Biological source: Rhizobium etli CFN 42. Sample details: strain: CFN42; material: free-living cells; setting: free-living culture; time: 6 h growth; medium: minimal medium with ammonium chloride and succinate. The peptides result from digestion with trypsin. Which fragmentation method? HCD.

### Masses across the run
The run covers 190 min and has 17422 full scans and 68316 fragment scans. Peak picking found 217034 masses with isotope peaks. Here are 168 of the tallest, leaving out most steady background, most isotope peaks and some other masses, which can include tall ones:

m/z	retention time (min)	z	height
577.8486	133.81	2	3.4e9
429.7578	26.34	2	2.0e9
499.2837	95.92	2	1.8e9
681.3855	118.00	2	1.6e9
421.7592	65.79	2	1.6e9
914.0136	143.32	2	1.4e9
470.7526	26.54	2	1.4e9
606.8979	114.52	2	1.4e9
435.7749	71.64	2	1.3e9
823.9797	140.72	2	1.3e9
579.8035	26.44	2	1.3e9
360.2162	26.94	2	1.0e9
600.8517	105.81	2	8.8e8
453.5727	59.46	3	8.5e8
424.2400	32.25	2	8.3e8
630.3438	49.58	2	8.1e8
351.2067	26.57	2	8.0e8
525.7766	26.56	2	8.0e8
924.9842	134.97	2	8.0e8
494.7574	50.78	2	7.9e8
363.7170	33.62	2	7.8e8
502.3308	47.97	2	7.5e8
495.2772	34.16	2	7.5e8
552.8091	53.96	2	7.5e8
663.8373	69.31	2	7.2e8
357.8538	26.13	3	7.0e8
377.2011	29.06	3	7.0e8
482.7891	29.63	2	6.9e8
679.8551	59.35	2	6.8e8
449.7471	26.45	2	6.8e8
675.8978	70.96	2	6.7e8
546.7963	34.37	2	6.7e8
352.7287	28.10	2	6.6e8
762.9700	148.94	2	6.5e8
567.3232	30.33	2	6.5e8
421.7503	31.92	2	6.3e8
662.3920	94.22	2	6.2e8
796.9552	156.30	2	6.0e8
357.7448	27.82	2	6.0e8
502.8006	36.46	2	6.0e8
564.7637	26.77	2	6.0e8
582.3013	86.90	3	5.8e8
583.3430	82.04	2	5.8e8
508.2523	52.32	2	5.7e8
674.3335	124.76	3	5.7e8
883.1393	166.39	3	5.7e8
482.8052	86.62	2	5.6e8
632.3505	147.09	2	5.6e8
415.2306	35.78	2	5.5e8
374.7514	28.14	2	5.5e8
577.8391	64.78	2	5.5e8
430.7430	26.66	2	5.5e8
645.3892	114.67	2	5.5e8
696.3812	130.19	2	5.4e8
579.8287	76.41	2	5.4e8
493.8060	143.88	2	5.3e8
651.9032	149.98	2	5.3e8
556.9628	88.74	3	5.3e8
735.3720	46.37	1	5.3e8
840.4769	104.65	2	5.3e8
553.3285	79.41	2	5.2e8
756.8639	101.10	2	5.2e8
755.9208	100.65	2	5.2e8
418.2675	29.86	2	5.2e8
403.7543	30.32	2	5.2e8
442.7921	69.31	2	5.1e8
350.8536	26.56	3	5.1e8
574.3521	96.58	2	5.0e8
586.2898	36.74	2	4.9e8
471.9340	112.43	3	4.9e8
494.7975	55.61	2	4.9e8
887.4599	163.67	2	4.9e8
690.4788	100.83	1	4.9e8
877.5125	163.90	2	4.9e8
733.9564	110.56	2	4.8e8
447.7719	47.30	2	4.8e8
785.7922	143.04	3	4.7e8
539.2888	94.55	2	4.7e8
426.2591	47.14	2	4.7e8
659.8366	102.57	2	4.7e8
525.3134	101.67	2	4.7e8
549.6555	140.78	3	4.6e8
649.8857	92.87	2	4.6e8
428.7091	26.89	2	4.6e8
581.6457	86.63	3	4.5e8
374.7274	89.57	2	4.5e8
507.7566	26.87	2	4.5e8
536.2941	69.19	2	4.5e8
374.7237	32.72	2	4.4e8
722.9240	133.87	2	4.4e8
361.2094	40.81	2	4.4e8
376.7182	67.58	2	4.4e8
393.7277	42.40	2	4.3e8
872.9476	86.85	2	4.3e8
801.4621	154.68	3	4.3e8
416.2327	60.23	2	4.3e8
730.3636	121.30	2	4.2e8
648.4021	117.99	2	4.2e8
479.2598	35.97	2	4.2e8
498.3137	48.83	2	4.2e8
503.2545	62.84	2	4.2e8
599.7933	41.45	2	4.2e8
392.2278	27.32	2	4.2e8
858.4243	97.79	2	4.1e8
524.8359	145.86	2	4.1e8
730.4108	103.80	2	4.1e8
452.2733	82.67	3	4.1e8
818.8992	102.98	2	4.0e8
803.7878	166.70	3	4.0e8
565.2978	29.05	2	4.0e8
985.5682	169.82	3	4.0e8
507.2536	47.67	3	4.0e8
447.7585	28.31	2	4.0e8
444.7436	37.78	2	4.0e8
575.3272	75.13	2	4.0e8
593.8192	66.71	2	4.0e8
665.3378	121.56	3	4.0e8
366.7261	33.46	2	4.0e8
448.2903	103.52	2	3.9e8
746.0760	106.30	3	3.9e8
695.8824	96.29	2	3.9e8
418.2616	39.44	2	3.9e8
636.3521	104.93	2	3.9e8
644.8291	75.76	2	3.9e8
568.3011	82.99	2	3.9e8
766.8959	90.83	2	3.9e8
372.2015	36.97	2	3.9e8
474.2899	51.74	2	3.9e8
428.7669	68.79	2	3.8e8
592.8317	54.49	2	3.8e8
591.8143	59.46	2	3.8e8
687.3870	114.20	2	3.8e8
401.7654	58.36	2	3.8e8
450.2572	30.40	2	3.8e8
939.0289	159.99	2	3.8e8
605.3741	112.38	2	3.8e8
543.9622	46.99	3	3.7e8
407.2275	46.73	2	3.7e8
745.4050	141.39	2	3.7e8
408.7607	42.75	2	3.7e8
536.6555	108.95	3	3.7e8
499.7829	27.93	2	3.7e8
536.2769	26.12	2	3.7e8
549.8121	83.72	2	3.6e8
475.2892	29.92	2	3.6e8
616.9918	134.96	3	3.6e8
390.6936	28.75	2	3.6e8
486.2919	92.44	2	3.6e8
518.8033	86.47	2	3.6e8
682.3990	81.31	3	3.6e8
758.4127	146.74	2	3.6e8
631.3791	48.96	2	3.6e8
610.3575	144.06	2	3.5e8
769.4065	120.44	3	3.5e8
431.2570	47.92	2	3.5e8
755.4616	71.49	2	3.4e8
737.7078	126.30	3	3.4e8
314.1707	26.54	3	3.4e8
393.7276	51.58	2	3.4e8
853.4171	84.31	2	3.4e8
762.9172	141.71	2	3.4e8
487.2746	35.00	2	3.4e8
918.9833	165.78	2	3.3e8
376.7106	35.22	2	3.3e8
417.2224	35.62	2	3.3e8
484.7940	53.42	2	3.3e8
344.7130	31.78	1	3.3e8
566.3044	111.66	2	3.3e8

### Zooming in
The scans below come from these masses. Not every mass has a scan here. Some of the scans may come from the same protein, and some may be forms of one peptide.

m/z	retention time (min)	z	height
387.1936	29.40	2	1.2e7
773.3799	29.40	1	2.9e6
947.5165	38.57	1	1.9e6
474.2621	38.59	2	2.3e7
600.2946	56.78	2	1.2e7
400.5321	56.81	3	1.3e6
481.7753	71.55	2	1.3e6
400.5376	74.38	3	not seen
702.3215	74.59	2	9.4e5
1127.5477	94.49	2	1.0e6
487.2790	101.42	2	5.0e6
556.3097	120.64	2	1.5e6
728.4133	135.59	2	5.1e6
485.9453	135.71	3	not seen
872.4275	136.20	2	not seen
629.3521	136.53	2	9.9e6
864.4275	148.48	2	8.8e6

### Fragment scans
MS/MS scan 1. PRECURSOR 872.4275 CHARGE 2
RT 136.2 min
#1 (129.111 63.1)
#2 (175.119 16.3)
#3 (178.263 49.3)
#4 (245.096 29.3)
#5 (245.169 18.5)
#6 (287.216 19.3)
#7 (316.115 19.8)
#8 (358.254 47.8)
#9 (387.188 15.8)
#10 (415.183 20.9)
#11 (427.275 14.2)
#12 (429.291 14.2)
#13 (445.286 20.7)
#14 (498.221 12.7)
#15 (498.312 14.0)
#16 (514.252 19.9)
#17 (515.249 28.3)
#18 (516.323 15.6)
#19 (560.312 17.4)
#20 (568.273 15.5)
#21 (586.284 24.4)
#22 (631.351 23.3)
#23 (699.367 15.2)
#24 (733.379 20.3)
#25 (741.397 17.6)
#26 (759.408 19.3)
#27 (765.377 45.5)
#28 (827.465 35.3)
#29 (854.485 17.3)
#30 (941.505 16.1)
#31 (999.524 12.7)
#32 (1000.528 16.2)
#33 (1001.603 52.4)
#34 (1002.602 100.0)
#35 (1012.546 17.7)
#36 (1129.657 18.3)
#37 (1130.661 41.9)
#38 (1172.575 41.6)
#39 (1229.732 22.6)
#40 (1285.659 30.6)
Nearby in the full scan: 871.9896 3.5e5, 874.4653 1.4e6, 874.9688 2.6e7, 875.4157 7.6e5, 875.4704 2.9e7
Potential peptides:
* DVPM[+15.9949]IC[+57.0215]ANPDLVVER | 99%
From: Hydrolase, haloacid dehalogenase-like family protein (RHE_CH00830, Q2KBZ5)
Matched peaks: y1 (175.119), y13-CH4SO++ (733.379), y13++ (765.377), y7 (827.465), y8 (941.505), y9 (1012.546), y10 (1172.575), y11 (1285.659)

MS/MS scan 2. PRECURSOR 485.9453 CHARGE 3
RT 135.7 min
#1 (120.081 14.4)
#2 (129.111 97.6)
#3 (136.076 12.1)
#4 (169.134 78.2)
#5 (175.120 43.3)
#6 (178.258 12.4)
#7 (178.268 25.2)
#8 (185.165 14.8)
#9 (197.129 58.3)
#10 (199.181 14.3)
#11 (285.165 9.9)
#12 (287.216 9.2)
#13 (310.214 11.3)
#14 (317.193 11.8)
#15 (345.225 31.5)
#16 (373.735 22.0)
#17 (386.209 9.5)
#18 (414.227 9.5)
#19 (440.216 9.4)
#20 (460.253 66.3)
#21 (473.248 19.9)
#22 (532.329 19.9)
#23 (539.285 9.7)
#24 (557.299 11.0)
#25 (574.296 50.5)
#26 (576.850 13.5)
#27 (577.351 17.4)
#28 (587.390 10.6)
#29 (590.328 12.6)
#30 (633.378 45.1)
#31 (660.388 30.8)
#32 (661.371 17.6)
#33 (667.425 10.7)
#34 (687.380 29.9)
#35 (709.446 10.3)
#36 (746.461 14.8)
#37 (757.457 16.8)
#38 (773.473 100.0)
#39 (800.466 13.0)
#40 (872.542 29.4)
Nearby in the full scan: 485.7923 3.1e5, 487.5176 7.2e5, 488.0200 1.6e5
Potential peptides:
* ESGLAVVLITNSPR | 90%
From: Hydrolase, haloacid dehalogenase-like family protein (RHE_CH00830, Q2KBZ5)
Matched peaks: y1 (175.120), b5-H2O (440.216), y4 (473.248), b6-H2O (539.285), b6 (557.299), y5 (574.296), y6 (687.380), y7 (800.466)

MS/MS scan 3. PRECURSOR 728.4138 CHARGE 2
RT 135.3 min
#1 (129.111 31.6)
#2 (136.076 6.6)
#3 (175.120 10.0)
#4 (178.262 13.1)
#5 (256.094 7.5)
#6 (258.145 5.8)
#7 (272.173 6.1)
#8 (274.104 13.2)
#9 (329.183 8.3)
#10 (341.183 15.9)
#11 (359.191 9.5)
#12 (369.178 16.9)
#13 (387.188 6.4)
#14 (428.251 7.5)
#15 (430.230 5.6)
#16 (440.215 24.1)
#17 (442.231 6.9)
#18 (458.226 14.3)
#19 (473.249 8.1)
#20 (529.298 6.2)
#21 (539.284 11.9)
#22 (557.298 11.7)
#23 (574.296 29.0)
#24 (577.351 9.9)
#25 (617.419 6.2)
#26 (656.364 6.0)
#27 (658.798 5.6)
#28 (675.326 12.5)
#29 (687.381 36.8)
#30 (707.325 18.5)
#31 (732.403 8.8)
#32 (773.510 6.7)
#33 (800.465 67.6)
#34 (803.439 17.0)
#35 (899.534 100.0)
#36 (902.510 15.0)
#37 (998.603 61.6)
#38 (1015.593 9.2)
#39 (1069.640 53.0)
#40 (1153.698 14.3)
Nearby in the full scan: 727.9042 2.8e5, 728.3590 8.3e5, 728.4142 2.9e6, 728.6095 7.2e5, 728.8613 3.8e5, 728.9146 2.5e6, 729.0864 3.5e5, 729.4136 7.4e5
The same neutral mass as scan 2, at another charge and at about the same time. Shared peaks include scan 2's b6, y1, y4, y5, y6 and y7.
Potential peptides:
* ESGLAVVLITNSPR | 99%
From: Hydrolase, haloacid dehalogenase-like family protein (RHE_CH00830, Q2KBZ5)
Matched peaks: y1 (175.120), b3-H2O (256.094), int(SGL) (258.145), y2 (272.173), b3 (274.104), int(ITN) (329.183), a4 (359.191), b4-H2O (369.178), b4 (387.188), a5 (430.230), b5-H2O (440.215), b5 (458.226), y4 (473.249), a6 (529.298), b6-H2O (539.284), b6 (557.298), y5 (574.296), b7 (656.364), y6 (687.381), y7 (800.465), y8 (899.534), y9 (998.603), y10 (1069.640)

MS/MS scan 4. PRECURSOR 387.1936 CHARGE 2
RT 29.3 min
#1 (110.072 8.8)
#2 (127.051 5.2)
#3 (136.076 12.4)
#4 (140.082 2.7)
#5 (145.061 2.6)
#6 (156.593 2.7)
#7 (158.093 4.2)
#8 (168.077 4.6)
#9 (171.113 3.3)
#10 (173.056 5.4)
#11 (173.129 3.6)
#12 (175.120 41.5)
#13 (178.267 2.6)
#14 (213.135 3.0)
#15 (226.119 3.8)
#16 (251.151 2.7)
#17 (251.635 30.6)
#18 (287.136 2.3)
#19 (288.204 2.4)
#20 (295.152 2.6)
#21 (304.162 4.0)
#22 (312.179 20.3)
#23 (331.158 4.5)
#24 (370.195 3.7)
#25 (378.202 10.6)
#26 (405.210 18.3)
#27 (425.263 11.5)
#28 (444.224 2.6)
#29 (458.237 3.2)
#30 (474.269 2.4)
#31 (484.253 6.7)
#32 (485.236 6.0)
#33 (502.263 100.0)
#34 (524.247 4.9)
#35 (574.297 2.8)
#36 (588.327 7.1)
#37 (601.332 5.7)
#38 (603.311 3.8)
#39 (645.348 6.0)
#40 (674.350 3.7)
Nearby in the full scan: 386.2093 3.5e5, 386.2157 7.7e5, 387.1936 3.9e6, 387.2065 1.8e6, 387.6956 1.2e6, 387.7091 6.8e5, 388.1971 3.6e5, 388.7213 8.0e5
Potential peptides:
* GDVPTER | 99%
From: Hydrolase, haloacid dehalogenase-like family protein (RHE_CH00830, Q2KBZ5)
Matched peaks: a2 (145.061), y1-NH3 (158.093), b2 (173.056), y1 (175.120), y4++ (251.635), y2-NH3 (287.136), y2 (304.162), y3 (405.210), y4-H2O (484.253), y4-NH3 (485.236), y4 (502.263), y5 (601.332)

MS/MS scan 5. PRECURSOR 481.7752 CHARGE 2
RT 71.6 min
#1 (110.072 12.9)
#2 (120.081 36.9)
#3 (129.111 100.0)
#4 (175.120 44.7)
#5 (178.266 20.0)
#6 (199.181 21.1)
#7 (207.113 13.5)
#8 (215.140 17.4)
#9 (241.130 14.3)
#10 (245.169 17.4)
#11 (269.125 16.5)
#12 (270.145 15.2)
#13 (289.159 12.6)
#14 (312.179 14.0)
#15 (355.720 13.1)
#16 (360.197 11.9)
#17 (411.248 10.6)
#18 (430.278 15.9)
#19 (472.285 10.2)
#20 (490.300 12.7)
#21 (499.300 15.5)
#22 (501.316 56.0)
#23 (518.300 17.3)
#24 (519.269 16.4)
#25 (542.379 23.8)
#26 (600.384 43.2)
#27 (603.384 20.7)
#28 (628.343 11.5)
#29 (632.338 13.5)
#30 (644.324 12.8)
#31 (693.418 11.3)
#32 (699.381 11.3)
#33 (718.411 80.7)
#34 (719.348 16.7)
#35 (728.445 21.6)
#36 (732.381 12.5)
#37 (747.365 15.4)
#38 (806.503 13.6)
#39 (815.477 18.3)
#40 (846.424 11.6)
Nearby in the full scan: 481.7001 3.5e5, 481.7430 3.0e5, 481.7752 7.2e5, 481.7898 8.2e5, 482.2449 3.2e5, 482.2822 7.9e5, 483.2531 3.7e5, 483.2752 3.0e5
Potential peptides:
* FSQVAALAR | 99%
From: Probable glycerophosphoryl diester phosphodiesterase protein (RHE_PB00135, Q2K260)
Matched peaks: immonium F (120.081), y1 (175.120), a2 (207.113), y4 (430.278), y5 (501.316), y6 (600.384), b7-H2O (699.381), y7 (728.445), y8 (815.477)

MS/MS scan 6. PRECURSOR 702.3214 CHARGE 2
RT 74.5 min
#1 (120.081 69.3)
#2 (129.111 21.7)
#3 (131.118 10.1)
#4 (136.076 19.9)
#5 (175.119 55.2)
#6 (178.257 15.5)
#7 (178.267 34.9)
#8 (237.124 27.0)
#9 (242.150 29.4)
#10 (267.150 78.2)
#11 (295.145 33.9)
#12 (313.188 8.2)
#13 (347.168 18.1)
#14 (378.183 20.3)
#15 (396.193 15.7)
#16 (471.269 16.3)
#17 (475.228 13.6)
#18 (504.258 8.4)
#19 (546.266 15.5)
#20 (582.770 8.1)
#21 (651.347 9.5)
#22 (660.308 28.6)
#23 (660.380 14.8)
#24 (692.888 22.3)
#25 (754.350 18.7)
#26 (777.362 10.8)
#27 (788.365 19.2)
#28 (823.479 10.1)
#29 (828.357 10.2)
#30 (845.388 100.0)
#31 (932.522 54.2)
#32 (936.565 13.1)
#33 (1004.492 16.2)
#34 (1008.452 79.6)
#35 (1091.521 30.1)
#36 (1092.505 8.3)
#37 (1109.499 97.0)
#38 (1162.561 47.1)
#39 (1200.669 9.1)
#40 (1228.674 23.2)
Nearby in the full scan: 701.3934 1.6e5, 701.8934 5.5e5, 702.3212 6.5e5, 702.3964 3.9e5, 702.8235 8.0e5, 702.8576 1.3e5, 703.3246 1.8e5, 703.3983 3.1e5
Potential peptides:
* FFTYGQNAQGDR | 99%
From: DNA 3'-5' helicase (uvrD1, Q2KCP5)
Matched peaks: immonium F (120.081), immonium Y (136.076), y1 (175.119), a2 (267.150), b2 (295.145), y3 (347.168), b3-H2O (378.183), b3 (396.193), y4 (475.228), y5 (546.266), y6 (660.308), y7 (788.365), y8-NH3 (828.357), y8 (845.388), y9 (1008.452), y10 (1109.499)
Probably co-isolated: LSNRPAIALYER [z=2] - b4 (471.269), y5 (651.347), b8 (823.479), y8 (932.522), b9 (936.565), b11 (1228.674)

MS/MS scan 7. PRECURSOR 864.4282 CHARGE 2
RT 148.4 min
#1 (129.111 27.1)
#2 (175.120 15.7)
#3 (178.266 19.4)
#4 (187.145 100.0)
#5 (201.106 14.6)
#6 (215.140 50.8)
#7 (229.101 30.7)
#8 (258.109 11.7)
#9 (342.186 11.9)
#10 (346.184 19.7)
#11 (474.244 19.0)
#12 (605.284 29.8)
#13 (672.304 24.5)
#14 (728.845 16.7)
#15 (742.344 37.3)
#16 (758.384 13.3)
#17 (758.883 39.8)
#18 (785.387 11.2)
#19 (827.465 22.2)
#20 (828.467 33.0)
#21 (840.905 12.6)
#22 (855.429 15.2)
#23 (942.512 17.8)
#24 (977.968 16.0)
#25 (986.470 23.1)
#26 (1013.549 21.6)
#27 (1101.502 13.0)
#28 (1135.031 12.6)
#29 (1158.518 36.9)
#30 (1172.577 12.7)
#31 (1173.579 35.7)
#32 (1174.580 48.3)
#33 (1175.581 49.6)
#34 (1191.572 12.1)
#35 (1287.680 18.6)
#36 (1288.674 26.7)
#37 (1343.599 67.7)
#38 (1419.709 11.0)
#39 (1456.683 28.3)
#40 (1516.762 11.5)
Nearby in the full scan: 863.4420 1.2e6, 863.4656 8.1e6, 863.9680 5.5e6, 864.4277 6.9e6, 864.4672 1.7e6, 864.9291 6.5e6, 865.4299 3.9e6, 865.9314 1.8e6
Compared with scan 1, this peptide measures about 16.00 Da lighter. The peaks in common include that scan's y1, y7 and y10.
Potential peptides:
* DVPMIC[+57.0215]ANPDLVVER | 60%
From: Hydrolase, haloacid dehalogenase-like family protein (RHE_CH00830, Q2KBZ5), if the peptide is right
Matched peaks: y1 (175.120), y7 (827.465), parent-H2O++ (855.429), y10 (1172.577)

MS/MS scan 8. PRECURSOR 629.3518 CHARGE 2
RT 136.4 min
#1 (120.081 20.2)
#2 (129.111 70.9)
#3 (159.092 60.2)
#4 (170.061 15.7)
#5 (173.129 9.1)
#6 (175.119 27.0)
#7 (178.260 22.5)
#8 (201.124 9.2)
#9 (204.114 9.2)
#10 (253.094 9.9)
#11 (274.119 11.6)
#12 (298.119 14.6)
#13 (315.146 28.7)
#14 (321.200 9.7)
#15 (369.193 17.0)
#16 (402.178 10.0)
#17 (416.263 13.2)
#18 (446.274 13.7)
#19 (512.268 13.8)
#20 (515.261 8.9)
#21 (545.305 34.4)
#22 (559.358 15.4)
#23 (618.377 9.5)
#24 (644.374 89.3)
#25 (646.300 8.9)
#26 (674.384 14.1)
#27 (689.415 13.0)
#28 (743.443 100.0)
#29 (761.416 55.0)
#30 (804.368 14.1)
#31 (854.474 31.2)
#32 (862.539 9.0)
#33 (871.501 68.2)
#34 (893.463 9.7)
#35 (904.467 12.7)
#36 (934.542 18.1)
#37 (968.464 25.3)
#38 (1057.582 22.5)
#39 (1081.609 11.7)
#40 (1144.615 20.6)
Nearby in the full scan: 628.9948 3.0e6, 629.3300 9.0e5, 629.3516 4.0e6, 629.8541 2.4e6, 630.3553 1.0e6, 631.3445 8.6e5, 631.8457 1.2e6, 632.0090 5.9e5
Potential peptides:
* LSWQVVEQLR | 99%
From: Hydrolase, haloacid dehalogenase-like family protein (RHE_CH00830, Q2KBZ5)
Matched peaks: immonium W (159.092), a2 (173.129), y1 (175.119), b2 (201.124), int(SW) (274.119), int(WQ) (315.146), b3-H2O (369.193), int(SWQ) (402.178), y3 (416.263), b4 (515.261), y4 (545.305), y5 (644.374), y6 (743.443), y7-NH3 (854.474), y7 (871.501), y8 (1057.582), y9 (1144.615)

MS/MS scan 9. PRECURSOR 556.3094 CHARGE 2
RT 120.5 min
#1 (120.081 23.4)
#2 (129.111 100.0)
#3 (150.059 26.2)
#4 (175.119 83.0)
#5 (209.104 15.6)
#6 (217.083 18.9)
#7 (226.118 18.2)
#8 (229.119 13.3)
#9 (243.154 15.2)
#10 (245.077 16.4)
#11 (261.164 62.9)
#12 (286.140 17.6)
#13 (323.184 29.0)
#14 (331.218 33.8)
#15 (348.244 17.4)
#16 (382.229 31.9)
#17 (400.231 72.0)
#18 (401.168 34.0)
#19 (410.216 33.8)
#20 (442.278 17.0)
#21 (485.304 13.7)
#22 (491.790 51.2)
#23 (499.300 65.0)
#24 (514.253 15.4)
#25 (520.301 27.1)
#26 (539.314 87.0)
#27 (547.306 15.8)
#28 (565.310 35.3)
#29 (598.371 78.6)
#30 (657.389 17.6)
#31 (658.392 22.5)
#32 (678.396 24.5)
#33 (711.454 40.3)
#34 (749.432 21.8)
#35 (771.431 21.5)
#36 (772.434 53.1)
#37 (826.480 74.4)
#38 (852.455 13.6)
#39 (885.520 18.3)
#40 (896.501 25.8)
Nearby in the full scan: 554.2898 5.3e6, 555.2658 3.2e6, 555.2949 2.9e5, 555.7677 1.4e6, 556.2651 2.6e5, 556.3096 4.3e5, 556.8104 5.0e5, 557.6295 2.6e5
Potential peptides:
* DGLDLVVPQR | 99%
From: DNA 3'-5' helicase (uvrD1, Q2KCP5)
Matched peaks: y1 (175.119), b3 (286.140), y3 (400.231), b4 (401.168), y4 (499.300), b5 (514.253), parent-H2O++ (547.306), y5 (598.371), y6 (711.454), y7 (826.480)
Probably co-isolated: SEFALGLYGR [z=2] - b2 (217.083), y5 (565.310), y6 (678.396), y7 (749.432), y8 (896.501)

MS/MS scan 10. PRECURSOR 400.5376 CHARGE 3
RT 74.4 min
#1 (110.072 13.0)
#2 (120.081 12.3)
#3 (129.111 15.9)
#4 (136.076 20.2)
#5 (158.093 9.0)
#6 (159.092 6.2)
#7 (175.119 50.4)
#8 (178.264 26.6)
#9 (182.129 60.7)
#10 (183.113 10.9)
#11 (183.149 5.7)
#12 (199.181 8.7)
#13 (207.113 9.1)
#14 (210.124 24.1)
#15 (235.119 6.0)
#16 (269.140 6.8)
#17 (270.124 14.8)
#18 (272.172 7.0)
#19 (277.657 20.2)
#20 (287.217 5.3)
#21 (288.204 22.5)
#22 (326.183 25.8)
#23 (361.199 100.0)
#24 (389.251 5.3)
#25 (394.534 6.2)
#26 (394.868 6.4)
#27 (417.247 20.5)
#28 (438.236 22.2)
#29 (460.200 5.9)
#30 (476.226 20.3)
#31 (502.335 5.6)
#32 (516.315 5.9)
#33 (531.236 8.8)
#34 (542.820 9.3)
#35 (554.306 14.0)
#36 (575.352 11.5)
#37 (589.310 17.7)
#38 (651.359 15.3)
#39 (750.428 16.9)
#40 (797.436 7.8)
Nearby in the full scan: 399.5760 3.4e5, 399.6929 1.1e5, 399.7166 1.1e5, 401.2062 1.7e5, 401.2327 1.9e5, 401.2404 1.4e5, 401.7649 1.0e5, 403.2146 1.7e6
Potential peptides:
* QWYAPHLER | 85%
From: DNA 3'-5' helicase (uvrD1, Q2KCP5)
Matched peaks: immonium H (110.072), immonium Y (136.076), y1-NH3 (158.093), immonium W (159.092), y1 (175.119), y4-NH3++ (269.140), y4++ (277.657), y5++ (326.183), parent-H2O+++ (394.534), parent-H2O+++ isotope (394.868), y3 (417.247), b3-H2O (460.200), b4-H2O (531.236), y4 (554.306), y5 (651.359)

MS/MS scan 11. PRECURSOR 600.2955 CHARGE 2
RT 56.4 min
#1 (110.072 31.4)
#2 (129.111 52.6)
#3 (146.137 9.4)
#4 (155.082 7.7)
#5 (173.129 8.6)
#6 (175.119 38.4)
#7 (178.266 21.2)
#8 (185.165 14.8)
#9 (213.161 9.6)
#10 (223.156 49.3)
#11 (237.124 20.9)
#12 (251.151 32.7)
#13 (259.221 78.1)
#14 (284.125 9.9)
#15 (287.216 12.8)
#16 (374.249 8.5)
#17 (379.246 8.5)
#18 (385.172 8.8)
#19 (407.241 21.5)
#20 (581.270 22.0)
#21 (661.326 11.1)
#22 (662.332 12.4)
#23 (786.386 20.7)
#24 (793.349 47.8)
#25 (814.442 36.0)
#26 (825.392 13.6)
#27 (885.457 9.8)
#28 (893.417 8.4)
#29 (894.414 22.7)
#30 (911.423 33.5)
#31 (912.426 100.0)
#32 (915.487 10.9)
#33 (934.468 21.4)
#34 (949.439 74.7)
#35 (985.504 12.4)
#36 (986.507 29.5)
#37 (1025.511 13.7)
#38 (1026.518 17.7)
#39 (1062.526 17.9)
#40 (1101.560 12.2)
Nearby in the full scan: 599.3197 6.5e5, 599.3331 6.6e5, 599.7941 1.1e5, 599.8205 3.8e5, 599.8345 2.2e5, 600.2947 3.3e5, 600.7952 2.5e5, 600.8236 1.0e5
Potential peptides:
* HIGVPDGAYDR | 99%
From: Hydrolase, haloacid dehalogenase-like family protein (RHE_CH00830, Q2KBZ5)
Matched peaks: immonium H (110.072), y1 (175.119), a2 (223.156), b2 (251.151), a4 (379.246), b4 (407.241), y5 (581.270), y7 (793.349), y9 (949.439), y10 (1062.526)

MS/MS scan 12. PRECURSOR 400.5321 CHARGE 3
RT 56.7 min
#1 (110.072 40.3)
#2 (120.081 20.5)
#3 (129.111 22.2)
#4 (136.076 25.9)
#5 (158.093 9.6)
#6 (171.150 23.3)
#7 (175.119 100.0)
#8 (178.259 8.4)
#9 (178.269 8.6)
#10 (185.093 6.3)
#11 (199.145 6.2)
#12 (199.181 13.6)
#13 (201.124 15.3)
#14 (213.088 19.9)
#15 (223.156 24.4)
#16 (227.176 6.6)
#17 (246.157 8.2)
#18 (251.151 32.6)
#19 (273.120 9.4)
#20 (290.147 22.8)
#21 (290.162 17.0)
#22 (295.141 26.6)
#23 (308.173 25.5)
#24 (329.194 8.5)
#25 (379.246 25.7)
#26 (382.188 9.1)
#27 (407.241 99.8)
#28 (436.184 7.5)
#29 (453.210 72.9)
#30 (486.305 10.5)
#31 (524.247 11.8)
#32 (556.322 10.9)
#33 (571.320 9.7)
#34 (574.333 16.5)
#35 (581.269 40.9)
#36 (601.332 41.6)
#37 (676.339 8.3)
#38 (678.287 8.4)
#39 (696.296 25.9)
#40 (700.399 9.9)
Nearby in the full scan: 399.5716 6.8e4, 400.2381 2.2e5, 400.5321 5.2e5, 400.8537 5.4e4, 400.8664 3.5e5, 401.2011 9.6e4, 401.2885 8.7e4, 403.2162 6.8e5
Same neutral mass as scan 11, at another charge and at about the same time. The peaks in common include scan 11's b2, b4, y1 and y5.
Potential peptides:
* HIGVPDGAYDR | 99%
From: Hydrolase, haloacid dehalogenase-like family protein (RHE_CH00830, Q2KBZ5)
Matched peaks: immonium H (110.072), immonium Y (136.076), y1-NH3 (158.093), y1 (175.119), int(PD-CO) (185.093), int(PD) (213.088), a2 (223.156), b2 (251.151), y2-NH3 (273.120), y2 (290.147), b3-H2O (290.162), b3 (308.173), a4 (379.246), b4 (407.241), y3-NH3 (436.184), y3 (453.210), y4 (524.247), y5 (581.269), b7 (676.339), y6-H2O (678.287), y6 (696.296)

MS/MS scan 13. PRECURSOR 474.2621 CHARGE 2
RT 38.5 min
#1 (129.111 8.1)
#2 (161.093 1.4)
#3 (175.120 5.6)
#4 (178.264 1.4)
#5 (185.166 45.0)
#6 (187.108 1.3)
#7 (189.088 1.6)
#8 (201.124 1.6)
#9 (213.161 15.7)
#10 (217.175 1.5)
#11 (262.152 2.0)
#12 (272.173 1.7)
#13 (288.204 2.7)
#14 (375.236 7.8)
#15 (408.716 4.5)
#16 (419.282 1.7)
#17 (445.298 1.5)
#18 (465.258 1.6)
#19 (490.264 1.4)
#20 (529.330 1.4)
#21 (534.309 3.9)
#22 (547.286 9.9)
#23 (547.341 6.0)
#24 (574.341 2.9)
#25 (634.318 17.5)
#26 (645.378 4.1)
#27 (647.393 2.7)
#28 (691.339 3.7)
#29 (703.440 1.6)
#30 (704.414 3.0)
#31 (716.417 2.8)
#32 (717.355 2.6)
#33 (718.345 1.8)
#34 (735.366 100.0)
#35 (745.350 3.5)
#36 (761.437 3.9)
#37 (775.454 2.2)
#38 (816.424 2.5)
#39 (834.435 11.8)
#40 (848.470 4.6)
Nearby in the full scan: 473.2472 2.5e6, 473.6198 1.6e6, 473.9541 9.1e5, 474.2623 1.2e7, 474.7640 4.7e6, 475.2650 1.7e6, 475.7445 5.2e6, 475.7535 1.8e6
Potential peptides:
* IVTSGDVTR | 99%
From: Hydrolase, haloacid dehalogenase-like family protein (RHE_CH00830, Q2KBZ5)
Matched peaks: int(TS-CO) (161.093), y1 (175.120), a2 (185.166), int(TS) (189.088), int(VT) (201.124), b2 (213.161), y3 (375.236), y8-H2O++ (408.716), parent-H2O++ (465.258), y4 (490.264), y5 (547.286), y6 (634.318), y7-H2O (717.355), y7-NH3 (718.345), y7 (735.366), y8-H2O (816.424), y8 (834.435)

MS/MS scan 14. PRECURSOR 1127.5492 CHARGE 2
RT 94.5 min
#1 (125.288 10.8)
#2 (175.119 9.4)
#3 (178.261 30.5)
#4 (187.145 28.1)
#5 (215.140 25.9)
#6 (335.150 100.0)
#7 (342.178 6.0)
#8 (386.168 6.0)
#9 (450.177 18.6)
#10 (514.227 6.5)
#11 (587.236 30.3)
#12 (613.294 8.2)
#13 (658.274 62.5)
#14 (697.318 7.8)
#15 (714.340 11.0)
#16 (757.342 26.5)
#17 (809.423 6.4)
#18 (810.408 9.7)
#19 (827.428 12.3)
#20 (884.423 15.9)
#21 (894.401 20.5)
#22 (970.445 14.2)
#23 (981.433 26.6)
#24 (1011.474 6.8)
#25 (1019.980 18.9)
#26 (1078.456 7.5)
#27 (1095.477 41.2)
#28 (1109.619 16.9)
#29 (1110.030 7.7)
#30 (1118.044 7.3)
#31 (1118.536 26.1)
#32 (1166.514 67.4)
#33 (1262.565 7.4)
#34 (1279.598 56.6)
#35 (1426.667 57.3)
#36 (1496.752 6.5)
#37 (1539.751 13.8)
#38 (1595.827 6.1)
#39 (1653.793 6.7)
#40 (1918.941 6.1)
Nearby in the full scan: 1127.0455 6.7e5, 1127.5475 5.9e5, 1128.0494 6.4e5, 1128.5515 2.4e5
Potential peptides: not identified
Seems to contain ions of: TIVGDNNLFLANSHVAHDC[+57.0215]R [z=2] - y1 (175.119), b2 (215.140), y2 (335.150), y3 (450.177), y4 (587.236), y5 (658.274), b7 (714.340), y6 (757.342), b8 (827.428), y7 (894.401), y8 (981.433), y9 (1095.477), y10 (1166.514), y11 (1279.598), y12 (1426.667), b14 (1496.752), y13 (1539.751), b15 (1595.827), y14 (1653.793), b18 (1918.941)

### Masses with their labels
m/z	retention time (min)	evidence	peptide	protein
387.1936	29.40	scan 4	GDVPTER	Hydrolase, haloacid dehalogenase-like family protein (Q2KBZ5)
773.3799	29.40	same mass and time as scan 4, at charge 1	GDVPTER	Hydrolase, haloacid dehalogenase-like family protein (Q2KBZ5)
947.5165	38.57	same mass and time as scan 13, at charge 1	IVTSGDVTR	Hydrolase, haloacid dehalogenase-like family protein (Q2KBZ5)
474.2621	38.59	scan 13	IVTSGDVTR	Hydrolase, haloacid dehalogenase-like family protein (Q2KBZ5)
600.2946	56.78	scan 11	HIGVPDGAYDR	Hydrolase, haloacid dehalogenase-like family protein (Q2KBZ5)
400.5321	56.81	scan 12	HIGVPDGAYDR	Hydrolase, haloacid dehalogenase-like family protein (Q2KBZ5)
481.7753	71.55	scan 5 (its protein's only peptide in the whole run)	FSQVAALAR	Probable glycerophosphoryl diester phosphodiesterase protein (Q2K260) (rests on one peptide)
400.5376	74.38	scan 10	QWYAPHLER	uvrD1
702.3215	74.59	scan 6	FFTYGQNAQGDR	uvrD1
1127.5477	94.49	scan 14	unknown	-
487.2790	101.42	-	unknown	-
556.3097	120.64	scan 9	DGLDLVVPQR	uvrD1
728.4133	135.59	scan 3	ESGLAVVLITNSPR	Hydrolase, haloacid dehalogenase-like family protein (Q2KBZ5)
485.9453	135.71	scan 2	ESGLAVVLITNSPR	Hydrolase, haloacid dehalogenase-like family protein (Q2KBZ5)
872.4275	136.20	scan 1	DVPM[+15.9949]IC[+57.0215]ANPDLVVER	Hydrolase, haloacid dehalogenase-like family protein (Q2KBZ5)
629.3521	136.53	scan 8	LSWQVVEQLR	Hydrolase, haloacid dehalogenase-like family protein (Q2KBZ5)
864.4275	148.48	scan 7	DVPMIC[+57.0215]ANPDLVVER (uncertain)	Hydrolase, haloacid dehalogenase-like family protein (Q2KBZ5), if the peptide is right

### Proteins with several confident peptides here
- Scans 1, 2, 3, 4, 8, 11, 12 and 13: 6 peptides of Hydrolase, haloacid dehalogenase-like family protein (RHE_CH00830, Q2KBZ5). These scans cover residues 45-88, 153-167 and 212-218 of its 282 residues. Scan 7 may belong here too.
- Scans 6, 9 and 10: 3 peptides of DNA 3'-5' helicase (uvrD1, Q2KCP5). These scans cover residues 497-505 and 613-634 of its 686 residues.